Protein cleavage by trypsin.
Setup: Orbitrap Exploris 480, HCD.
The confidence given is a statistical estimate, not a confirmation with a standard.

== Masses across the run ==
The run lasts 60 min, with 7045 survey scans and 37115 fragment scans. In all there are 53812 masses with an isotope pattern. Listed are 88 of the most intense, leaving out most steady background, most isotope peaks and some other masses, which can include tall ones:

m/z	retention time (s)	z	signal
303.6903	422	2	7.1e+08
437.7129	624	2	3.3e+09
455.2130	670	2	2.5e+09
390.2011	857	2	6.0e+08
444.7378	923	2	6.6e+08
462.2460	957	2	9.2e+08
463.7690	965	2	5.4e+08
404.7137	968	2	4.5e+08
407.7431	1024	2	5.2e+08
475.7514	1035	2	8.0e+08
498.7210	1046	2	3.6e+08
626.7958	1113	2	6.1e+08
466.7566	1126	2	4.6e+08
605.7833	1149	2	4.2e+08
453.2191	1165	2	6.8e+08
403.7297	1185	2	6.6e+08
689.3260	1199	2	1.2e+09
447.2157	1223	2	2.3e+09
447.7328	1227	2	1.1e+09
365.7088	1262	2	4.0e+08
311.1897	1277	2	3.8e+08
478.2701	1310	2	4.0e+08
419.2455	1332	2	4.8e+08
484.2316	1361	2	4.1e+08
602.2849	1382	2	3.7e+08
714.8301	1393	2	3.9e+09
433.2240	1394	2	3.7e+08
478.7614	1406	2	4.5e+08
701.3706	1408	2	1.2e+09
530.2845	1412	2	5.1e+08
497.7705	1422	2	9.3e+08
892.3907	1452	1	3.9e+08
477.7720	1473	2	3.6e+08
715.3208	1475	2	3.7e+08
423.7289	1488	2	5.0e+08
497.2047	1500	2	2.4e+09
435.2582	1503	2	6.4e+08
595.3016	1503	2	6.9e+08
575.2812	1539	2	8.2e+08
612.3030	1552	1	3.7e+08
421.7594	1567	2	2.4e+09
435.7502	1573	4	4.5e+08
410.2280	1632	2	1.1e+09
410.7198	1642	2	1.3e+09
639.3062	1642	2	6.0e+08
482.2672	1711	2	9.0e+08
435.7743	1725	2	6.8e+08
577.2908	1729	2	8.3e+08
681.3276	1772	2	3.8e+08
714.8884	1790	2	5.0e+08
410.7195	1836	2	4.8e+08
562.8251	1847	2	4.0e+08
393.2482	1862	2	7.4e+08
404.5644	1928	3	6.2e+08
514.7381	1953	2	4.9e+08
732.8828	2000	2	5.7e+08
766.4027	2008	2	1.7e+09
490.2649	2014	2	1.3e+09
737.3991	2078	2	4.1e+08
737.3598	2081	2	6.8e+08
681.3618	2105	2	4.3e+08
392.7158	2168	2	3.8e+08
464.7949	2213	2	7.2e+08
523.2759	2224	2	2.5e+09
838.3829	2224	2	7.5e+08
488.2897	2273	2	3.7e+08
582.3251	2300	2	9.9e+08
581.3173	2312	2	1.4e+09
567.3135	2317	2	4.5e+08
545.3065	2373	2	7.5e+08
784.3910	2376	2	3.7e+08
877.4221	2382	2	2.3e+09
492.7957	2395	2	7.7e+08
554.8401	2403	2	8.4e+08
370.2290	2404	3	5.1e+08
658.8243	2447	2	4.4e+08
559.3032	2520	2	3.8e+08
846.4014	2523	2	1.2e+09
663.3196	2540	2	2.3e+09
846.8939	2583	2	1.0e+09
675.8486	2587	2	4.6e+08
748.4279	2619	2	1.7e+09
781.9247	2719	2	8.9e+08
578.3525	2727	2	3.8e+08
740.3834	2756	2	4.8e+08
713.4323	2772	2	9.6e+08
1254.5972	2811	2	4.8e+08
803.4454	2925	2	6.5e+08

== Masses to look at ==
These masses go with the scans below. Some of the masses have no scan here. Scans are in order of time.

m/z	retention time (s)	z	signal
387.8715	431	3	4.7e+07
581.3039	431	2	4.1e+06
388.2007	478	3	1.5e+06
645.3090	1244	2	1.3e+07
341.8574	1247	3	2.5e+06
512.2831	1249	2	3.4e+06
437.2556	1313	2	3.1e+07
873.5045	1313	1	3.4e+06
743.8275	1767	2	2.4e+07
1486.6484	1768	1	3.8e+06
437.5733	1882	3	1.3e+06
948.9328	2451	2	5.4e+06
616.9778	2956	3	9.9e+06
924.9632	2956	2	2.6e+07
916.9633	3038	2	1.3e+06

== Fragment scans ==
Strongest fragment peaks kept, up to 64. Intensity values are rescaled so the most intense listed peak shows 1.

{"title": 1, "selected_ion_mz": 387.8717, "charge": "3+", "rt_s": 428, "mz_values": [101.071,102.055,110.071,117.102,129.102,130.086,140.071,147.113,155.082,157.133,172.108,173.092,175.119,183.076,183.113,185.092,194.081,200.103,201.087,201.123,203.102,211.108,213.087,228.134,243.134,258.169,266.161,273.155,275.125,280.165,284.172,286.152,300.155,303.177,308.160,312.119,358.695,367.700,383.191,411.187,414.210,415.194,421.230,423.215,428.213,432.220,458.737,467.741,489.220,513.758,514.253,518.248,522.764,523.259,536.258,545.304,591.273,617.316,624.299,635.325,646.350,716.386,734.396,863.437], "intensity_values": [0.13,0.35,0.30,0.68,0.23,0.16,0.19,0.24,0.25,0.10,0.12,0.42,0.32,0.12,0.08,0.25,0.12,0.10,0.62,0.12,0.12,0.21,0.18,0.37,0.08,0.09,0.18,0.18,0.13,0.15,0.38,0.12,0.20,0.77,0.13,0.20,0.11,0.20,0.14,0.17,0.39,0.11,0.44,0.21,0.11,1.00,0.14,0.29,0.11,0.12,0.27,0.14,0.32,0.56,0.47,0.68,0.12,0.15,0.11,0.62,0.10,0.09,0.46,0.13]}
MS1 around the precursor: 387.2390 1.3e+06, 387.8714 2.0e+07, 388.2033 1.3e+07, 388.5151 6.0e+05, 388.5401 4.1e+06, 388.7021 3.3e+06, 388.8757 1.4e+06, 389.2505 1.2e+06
Peaks accounted for: 147.113 (y1) | 284.172 (y2) | 421.230 (y3) | 536.258 (y4) | 635.325 (y5) | 734.396 (y6) | 367.700 (y6^2+) | 863.437 (y7) | 432.220 (y7^2+) | 467.741 (y8^2+) | 228.134 (b2) | 428.213 (b4) | 129.102 (y1-H2O) | 130.086 (y1-NH3) | 266.161 (y2-H2O) | 518.248 (y4-H2O) | 617.316 (y5-H2O) | 716.386 (y6-H2O) | 358.695 (y6-H2O^2+) | 423.215 (y7-H2O^2+) | 458.737 (y8-H2O^2+) | 522.764 (y9-H2O^2+) | 523.259 (y9-NH3^2+) | 211.108 (b2-NH3) | 411.187 (b4-NH3) | 172.108 (int QA-CO) | 173.092 (int AE-CO) | 183.076 (int AE-H2O) | 200.103 (int QA) | 201.087 (int AE) | 275.125 (int HH) | 300.155 (int AEV) | 489.220 (int VDHH) | 101.071 (Imm-Q) | 102.055 (Imm-E) | 110.071 (Imm-H)
First choice: VQAEVVDHHK
Confidence in the match: 0.99

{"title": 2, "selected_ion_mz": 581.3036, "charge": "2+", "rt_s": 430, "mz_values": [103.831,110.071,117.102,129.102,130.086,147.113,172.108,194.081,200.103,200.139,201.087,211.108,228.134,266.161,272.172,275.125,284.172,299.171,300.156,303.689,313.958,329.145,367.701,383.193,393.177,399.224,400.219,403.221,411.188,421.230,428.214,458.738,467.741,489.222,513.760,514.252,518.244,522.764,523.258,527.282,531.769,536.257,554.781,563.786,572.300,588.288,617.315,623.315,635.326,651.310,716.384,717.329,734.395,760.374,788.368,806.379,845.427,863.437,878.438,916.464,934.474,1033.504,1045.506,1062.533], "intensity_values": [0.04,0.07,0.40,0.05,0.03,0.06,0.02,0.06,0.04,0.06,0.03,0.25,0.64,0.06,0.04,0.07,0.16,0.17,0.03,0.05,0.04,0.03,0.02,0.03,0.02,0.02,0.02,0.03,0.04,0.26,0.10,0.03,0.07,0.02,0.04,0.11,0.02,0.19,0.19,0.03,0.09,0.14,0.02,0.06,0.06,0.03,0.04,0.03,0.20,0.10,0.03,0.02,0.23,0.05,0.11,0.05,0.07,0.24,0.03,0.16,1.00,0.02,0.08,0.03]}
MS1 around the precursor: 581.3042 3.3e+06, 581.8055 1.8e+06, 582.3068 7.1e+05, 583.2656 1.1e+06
The same neutral mass as scan 1, at another charge and at about the same time. Recurring here: that scan's y2, y3, y4, y5, y6, y6^2+, y7 and y8^2+.
Peaks accounted for: 147.113 (y1) | 284.172 (y2) | 421.230 (y3) | 536.257 (y4) | 635.326 (y5) | 734.395 (y6) | 367.701 (y6^2+) | 863.437 (y7) | 934.474 (y8) | 467.741 (y8^2+) | 1062.533 (y9) | 531.769 (y9^2+) | 228.134 (b2) | 299.171 (b3) | 428.214 (b4) | 527.282 (b5) | 878.438 (b8) | 129.102 (y1-H2O) | 130.086 (y1-NH3) | 266.161 (y2-H2O) | 403.221 (y3-H2O) | 518.244 (y4-H2O) | 617.315 (y5-H2O) | 716.384 (y6-H2O) | 845.427 (y7-H2O) | 916.464 (y8-H2O) | 458.738 (y8-H2O^2+) | 1045.506 (y9-NH3) | 522.764 (y9-H2O^2+) | 523.258 (y9-NH3^2+) | 211.108 (b2-NH3) | 411.188 (b4-NH3) | 200.139 (a2) | 400.219 (a4) | 572.300 (p-H2O^2+) | 172.108 (int QA-CO) | 200.103 (int QA) | 201.087 (int AE) | 275.125 (int HH) | 300.156 (int AEV) | 329.145 (int QAE) | 399.224 (int AEVV) | 489.222 (int VDHH) | 110.071 (Imm-H)
First choice: VQAEVVDHHK
Confidence in the match: 0.99

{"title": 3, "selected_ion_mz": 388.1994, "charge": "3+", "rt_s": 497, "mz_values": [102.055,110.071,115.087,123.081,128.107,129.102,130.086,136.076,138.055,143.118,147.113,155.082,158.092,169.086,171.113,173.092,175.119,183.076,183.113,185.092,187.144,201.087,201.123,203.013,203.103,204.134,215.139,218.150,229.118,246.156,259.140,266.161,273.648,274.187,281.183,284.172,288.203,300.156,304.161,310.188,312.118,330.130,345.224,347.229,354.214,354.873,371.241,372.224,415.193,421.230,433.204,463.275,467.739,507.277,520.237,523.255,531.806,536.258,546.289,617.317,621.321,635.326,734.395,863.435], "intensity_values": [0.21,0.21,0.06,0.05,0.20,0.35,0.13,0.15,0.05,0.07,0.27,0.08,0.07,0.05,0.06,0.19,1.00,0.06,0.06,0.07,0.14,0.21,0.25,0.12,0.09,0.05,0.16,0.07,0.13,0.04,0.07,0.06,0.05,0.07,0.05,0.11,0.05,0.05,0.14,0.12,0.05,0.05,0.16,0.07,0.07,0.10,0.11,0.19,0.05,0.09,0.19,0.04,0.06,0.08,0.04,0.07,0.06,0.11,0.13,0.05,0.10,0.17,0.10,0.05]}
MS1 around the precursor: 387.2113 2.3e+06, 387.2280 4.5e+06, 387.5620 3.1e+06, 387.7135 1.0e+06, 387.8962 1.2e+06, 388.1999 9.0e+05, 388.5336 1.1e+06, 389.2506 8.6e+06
Against scan 1, this peptide measures about 0.98 Da heavier. Recurring here: that scan's y1, y2, y3, y4, y5, y6, y7 and y8^2+. Moved by the same mass: scan 1's b2 to 229.118.
Peaks accounted for: 147.113 (y1) | 284.172 (y2) | 421.230 (y3) | 536.258 (y4) | 635.326 (y5) | 734.395 (y6) | 863.435 (y7) | 467.739 (y8^2+) | 229.118 (b2) | 300.156 (b3) | 129.102 (y1-H2O) | 130.086 (y1-NH3) | 266.161 (y2-H2O) | 617.317 (y5-H2O) | 523.255 (y9-H2O^2+) | 201.123 (a2) | 312.118 (int Q[+0.9840]AE-H2O) | 330.130 (int Q[+0.9840]AE) | 102.055 (Imm-E) | 110.071 (Imm-H)
First choice: VQ[+0.9840]AEVVDHHK
Confidence in the match: 0.98

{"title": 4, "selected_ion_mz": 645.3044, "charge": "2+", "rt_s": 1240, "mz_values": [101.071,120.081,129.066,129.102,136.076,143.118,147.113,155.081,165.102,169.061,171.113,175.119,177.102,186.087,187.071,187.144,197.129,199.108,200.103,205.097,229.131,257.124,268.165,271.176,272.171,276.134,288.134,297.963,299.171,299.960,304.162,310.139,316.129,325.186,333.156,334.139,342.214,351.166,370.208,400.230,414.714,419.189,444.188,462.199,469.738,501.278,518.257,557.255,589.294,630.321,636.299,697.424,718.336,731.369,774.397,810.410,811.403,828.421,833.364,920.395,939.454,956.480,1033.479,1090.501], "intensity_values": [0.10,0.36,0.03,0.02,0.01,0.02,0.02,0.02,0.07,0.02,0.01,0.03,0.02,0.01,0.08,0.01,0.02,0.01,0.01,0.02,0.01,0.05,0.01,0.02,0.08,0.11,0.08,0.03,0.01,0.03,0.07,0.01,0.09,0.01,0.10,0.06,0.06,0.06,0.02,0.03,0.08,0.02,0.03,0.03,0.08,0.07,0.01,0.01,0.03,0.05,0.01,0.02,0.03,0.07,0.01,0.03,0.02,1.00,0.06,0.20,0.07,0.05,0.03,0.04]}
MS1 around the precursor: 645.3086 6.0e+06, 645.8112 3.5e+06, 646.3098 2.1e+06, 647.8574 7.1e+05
Peaks accounted for: 175.119 (y1) | 304.162 (y2) | 419.189 (y3) | 518.257 (y4) | 589.294 (y5) | 718.336 (y6) | 833.364 (y7) | 920.395 (y8) | 1033.479 (y9) | 1090.501 (y10) | 129.066 (b2) | 200.103 (b3) | 257.124 (b4) | 370.208 (b5) | 101.071 (a2) | 229.131 (a4) | 342.214 (a5) | 636.299 (p-H2O^2+)
First choice: AGAGLSDEAVDER
Confidence in the match: 0.99
Probably co-isolated: EGFQPTETQPR/2 at m/z 645.31, with 187.071 (b2) | 272.171 (y2) | 334.139 (b3) | 400.230 (y3) | 462.199 (b4) | 501.278 (y4) | 630.321 (y5) | 731.369 (y6) | 828.421 (y7) | 956.480 (y8)

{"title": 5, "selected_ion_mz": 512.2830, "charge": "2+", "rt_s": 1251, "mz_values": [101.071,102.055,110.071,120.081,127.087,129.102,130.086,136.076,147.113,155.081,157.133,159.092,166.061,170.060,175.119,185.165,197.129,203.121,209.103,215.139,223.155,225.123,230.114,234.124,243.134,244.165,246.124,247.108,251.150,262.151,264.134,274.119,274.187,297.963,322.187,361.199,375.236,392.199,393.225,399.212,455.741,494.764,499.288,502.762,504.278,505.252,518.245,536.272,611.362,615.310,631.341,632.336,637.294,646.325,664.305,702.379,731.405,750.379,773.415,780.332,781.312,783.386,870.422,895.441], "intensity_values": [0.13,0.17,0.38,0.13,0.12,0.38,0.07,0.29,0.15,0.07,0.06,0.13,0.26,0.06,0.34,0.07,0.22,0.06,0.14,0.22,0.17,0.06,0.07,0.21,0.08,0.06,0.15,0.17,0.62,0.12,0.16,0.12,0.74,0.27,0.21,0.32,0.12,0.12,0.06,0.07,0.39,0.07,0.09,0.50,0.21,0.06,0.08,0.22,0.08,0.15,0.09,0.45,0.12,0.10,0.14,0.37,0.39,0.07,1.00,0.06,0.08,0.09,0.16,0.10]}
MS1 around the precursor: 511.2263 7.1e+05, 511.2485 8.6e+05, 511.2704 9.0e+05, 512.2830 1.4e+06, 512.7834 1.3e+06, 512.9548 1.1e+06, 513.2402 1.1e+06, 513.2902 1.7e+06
Peaks accounted for: 175.119 (y1) | 274.187 (y2) | 631.341 (y5) | 702.379 (y6) | 773.415 (y7) | 455.741 (y8^2+) | 251.150 (b2) | 322.187 (b3) | 393.225 (b4) | 750.379 (b7) | 223.155 (a2) | 102.055 (Imm-E) | 110.071 (Imm-H)
First choice: LHAAIEDVR
Confidence in the match: 0.99

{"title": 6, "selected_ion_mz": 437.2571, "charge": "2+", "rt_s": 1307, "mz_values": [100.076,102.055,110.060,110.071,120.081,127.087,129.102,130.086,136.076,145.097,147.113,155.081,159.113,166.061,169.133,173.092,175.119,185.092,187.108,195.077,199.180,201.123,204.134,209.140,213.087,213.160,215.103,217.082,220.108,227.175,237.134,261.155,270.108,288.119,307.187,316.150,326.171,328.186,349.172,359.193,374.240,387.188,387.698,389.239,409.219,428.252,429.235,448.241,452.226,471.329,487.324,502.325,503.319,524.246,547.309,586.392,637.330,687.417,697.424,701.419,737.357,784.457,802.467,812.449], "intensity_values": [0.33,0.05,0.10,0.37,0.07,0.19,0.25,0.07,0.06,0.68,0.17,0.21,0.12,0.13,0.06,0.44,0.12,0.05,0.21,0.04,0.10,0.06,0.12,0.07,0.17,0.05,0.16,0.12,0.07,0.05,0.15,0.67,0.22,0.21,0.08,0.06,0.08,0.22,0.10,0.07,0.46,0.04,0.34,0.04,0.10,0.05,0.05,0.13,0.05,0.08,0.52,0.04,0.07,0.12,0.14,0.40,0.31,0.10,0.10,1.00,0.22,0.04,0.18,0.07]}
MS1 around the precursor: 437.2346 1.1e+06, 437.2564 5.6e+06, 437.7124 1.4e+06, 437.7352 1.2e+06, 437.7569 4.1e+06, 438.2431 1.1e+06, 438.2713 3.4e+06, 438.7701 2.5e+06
Peaks accounted for: 147.113 (y1) | 204.134 (y2) | 261.155 (y3) | 374.240 (y4) | 487.324 (y5) | 586.392 (y6) | 701.419 (y7) | 802.467 (y8) | 173.092 (b2) | 288.119 (b3) | 387.188 (b4) | 129.102 (y1-H2O) | 130.086 (y1-NH3) | 187.108 (y2-NH3) | 784.457 (y8-H2O) | 155.081 (b2-H2O) | 270.108 (b3-H2O) | 145.097 (a2) | 359.193 (a4) | 428.252 (p-H2O^2+) | 199.180 (int LI-CO) | 213.160 (int VL) | 215.103 (int DV) | 217.082 (int TD) | 227.175 (int LI) | 316.150 (int TDV) | 328.186 (int DVL) | 429.235 (int TDVL)
First choice: ATDVLIGGK
Confidence in the match: 0.99

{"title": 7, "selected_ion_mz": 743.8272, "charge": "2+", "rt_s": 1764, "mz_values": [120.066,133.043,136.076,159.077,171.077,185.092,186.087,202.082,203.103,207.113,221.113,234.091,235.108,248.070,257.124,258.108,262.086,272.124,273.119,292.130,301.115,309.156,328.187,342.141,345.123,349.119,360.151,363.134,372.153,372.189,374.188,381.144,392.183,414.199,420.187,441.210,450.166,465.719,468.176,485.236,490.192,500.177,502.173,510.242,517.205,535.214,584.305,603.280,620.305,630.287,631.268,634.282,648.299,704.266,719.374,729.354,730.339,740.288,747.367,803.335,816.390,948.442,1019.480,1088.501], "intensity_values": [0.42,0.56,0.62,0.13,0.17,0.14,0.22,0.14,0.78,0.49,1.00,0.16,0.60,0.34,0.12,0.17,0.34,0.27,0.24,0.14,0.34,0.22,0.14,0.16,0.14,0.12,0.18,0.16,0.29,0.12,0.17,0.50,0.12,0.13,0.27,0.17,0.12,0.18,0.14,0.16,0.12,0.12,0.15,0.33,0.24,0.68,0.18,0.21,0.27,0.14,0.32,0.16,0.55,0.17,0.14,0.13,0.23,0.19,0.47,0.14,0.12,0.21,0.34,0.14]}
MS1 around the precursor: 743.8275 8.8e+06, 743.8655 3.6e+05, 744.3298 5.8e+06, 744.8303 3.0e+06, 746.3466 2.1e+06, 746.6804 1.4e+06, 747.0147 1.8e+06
Peaks accounted for: 120.066 (y1) | 221.113 (y2) | 381.144 (y3) | 468.176 (y4) | 740.288 (y7) | 235.108 (b2) | 292.130 (b3) | 420.187 (b4) | 535.214 (b5) | 648.299 (b6) | 747.367 (b7) | 948.442 (b9) | 1019.480 (b10) | 203.103 (y2-H2O) | 363.134 (y3-H2O) | 450.166 (y4-H2O) | 517.205 (b5-H2O) | 630.287 (b6-H2O) | 631.268 (b6-NH3) | 729.354 (b7-H2O) | 730.339 (b7-NH3) | 816.390 (b8-H2O) | 1088.501 (b11-H2O) | 207.113 (a2) | 620.305 (a6) | 719.374 (a7) | 159.077 (int AS) | 186.087 (int GQ) | 202.082 (int SN) | 234.091 (int C[+57.0215]T-CO) | 248.070 (int SC[+57.0215]) | 257.124 (int AGQ) | 262.086 (int C[+57.0215]T) | 273.119 (int SNA) | 301.115 (int GQD) | 328.187 (int DIV) | 349.119 (int SC[+57.0215]T) | 360.151 (int SNAS) | 372.153 (int AGQD) | 372.189 (int VSNA) | 414.199 (int GQDI) | 133.043 (Imm-C(cam)) | 136.076 (Imm-Y)
First choice: YAGQDIVSNASC[+57.0215]TT
Confidence in the match: 0.99

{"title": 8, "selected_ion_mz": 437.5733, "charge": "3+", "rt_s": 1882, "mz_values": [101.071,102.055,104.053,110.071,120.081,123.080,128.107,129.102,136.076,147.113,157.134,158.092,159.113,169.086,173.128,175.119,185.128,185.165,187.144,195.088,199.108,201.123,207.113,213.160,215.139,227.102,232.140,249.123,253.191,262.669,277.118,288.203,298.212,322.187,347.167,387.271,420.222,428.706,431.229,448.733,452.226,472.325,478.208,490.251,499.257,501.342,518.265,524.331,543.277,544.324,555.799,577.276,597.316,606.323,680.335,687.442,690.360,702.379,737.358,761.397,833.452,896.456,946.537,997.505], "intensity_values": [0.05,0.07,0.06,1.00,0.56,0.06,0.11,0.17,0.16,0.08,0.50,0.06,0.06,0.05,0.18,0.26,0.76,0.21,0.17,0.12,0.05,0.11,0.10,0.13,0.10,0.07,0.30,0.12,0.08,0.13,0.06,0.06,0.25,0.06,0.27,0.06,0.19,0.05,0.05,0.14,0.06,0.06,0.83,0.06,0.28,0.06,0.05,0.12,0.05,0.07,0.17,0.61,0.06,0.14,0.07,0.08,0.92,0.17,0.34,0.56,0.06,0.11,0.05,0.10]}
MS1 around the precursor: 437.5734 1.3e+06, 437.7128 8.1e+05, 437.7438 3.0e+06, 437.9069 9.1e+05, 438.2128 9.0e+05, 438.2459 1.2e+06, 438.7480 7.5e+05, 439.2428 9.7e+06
Peaks accounted for: 175.119 (y1) | 472.325 (y4) | 702.379 (y6) | 420.222 (y7^2+) | 896.456 (y8) | 448.733 (y8^2+) | 997.505 (y9) | 499.257 (y9^2+) | 555.799 (y10^2+) | 606.323 (y11^2+) | 201.123 (b2) | 158.092 (y1-NH3) | 490.251 (y9-H2O^2+) | 597.316 (y11-H2O^2+) | 173.128 (a2) | 298.212 (int ILA) | 110.071 (Imm-H)
First choice: VTLTGHDDILAR
Confidence in the match: 0.99

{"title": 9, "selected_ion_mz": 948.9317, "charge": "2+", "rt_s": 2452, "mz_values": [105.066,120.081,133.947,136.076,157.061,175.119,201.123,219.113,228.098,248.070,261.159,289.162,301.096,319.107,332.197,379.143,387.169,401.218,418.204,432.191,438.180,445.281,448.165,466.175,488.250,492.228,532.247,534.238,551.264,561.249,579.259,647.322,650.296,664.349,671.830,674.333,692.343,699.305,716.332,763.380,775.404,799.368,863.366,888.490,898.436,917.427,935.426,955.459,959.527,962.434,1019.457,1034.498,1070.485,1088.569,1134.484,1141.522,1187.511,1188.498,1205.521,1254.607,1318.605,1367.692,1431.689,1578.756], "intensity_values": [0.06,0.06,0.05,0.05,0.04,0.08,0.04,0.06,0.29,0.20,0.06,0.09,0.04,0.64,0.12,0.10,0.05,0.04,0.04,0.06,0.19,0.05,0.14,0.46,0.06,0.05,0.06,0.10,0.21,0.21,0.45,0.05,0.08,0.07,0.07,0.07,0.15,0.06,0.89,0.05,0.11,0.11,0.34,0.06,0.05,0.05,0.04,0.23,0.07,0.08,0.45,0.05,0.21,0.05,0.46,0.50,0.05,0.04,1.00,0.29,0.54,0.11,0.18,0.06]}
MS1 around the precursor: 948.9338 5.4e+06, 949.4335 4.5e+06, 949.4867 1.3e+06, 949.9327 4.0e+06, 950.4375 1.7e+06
Peaks accounted for: 175.119 (y1) | 289.162 (y2) | 418.204 (y3) | 532.247 (y4) | 716.332 (y6) | 863.366 (y7) | 962.434 (y8) | 1019.457 (y9) | 1134.484 (y10) | 1205.521 (y11) | 1318.605 (y12) | 1431.689 (y13) | 1578.756 (y14) | 248.070 (b2) | 319.107 (b3) | 466.175 (b4) | 579.259 (b5) | 692.343 (b6) | 763.380 (b7) | 935.426 (b9) | 1034.498 (b10) | 699.305 (y6-NH3) | 799.368 (y7-CH4SO) | 898.436 (y8-CH4SO) | 955.459 (y9-CH4SO) | 1070.485 (y10-CH4SO) | 1141.522 (y11-CH4SO) | 1187.511 (y11-H2O) | 1188.498 (y11-NH3) | 1254.607 (y12-CH4SO) | 1367.692 (y13-CH4SO) | 301.096 (b3-H2O) | 448.165 (b4-H2O) | 561.249 (b5-H2O) | 674.333 (b6-H2O) | 438.180 (a4) | 551.264 (a5) | 664.349 (a6) | 219.113 (int AF) | 261.159 (int FL) | 332.197 (int AFL) | 379.143 (int C[+57.0215]AF) | 445.281 (int AFLI) | 492.228 (int C[+57.0215]AFL) | 120.081 (Imm-F)
First choice: SC[+57.0215]AFLIADGVM[+15.9949]PSNENR
Confidence in the match: 0.99

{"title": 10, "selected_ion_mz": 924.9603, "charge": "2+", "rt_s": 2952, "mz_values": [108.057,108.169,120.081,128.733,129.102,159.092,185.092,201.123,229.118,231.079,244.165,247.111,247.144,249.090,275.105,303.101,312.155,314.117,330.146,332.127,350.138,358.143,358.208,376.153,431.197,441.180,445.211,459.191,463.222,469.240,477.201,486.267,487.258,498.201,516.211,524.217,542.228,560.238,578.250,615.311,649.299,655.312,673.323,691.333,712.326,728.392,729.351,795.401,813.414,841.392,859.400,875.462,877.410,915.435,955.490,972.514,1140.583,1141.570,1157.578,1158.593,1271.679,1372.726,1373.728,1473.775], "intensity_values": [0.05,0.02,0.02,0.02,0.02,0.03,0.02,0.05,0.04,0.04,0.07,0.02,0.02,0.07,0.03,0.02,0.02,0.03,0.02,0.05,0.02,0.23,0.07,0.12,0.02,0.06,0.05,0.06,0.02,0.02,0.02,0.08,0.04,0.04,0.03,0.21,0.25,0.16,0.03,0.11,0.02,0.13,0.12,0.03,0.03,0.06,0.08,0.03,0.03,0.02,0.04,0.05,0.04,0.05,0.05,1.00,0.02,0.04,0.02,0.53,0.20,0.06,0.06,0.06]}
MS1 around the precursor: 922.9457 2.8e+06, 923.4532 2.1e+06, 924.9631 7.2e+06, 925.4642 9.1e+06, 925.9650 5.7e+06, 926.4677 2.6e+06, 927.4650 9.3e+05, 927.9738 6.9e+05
Peaks accounted for: 244.165 (y2) | 358.208 (y3) | 486.267 (y4) | 615.311 (y5) | 728.392 (y6) | 875.462 (y7) | 972.514 (y8) | 1158.593 (y9) | 1271.679 (y10) | 1372.726 (y11) | 1473.775 (y12) | 229.118 (b2) | 376.153 (b3) | 477.201 (b4) | 578.250 (b5) | 691.333 (b6) | 877.410 (b7) | 129.102 (y1-H2O) | 469.240 (y4-NH3) | 955.490 (y8-NH3) | 1140.583 (y9-H2O) | 1141.570 (y9-NH3) | 312.155 (b3-CH4SO) | 358.143 (b3-H2O) | 459.191 (b4-H2O) | 560.238 (b5-H2O) | 673.323 (b6-H2O) | 813.414 (b7-CH4SO) | 859.400 (b7-H2O) | 201.123 (a2) | 231.079 (int M[+15.9949]T-H2O) | 247.111 (int VM[+15.9949]) | 249.090 (int M[+15.9949]T) | 332.127 (int M[+15.9949]TT-H2O) | 350.138 (int M[+15.9949]TT) | 463.222 (int M[+15.9949]TTL) | 487.258 (int PFLE) | 120.081 (Imm-F) | 159.092 (Imm-W) | 1373.728 (y11 iso1)
First choice: EVM[+15.9949]TTLWPFLEQNPK
Confidence in the match: 0.99

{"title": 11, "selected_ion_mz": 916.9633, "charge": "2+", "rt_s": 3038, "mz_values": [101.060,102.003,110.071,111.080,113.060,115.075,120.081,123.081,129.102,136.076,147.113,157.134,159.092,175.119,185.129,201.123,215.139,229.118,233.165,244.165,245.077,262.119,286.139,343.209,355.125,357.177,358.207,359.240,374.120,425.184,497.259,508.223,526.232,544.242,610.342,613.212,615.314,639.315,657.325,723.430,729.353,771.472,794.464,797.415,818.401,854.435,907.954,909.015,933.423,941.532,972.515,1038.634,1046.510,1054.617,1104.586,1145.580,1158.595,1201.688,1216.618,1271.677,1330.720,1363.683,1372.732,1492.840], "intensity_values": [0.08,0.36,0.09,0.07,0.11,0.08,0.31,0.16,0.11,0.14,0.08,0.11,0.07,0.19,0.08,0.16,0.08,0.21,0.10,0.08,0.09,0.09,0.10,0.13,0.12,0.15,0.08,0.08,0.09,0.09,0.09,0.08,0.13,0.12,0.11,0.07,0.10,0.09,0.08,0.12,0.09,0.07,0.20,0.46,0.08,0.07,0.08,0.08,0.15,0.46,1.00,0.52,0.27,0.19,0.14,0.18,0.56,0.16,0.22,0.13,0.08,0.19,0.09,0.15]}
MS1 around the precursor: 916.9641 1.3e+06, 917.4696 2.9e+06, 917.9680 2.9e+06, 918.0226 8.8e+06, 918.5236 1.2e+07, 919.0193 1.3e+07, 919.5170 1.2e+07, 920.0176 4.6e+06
Compared with scan 10, the neutral mass is about 15.99 Da lighter. Shared peaks include scan 10's b2, y2, y3, y5, y8, y9, y10 and y11.
Peaks accounted for: 147.113 (y1) | 244.165 (y2) | 358.207 (y3) | 615.314 (y5) | 972.515 (y8) | 1158.595 (y9) | 1271.677 (y10) | 1372.732 (y11) | 229.118 (b2) | 129.102 (y1-H2O) | 544.242 (b5-H2O) | 657.325 (b6-H2O) | 201.123 (a2) | 907.954 (p-H2O^2+) | 729.353 (int PFLEQN) | 120.081 (Imm-F) | 159.092 (Imm-W)
First choice: EVMTTLWPFLEQNPK
Confidence in the match: 0.99

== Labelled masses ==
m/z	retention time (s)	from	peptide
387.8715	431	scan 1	VQAEVVDHHK
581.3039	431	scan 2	VQAEVVDHHK
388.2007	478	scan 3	VQ[+0.9840]AEVVDHHK
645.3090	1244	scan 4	AGAGLSDEAVDER
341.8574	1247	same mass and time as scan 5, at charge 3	LHAAIEDVR
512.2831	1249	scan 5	LHAAIEDVR
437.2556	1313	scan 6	ATDVLIGGK
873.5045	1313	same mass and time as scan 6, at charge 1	ATDVLIGGK
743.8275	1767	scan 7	YAGQDIVSNASC[+57.0215]TT
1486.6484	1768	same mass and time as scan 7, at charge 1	YAGQDIVSNASC[+57.0215]TT
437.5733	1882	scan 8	VTLTGHDDILAR
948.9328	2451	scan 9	SC[+57.0215]AFLIADGVM[+15.9949]PSNENR
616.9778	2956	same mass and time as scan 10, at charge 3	EVM[+15.9949]TTLWPFLEQNPK
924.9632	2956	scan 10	EVM[+15.9949]TTLWPFLEQNPK
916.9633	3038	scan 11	EVMTTLWPFLEQNPK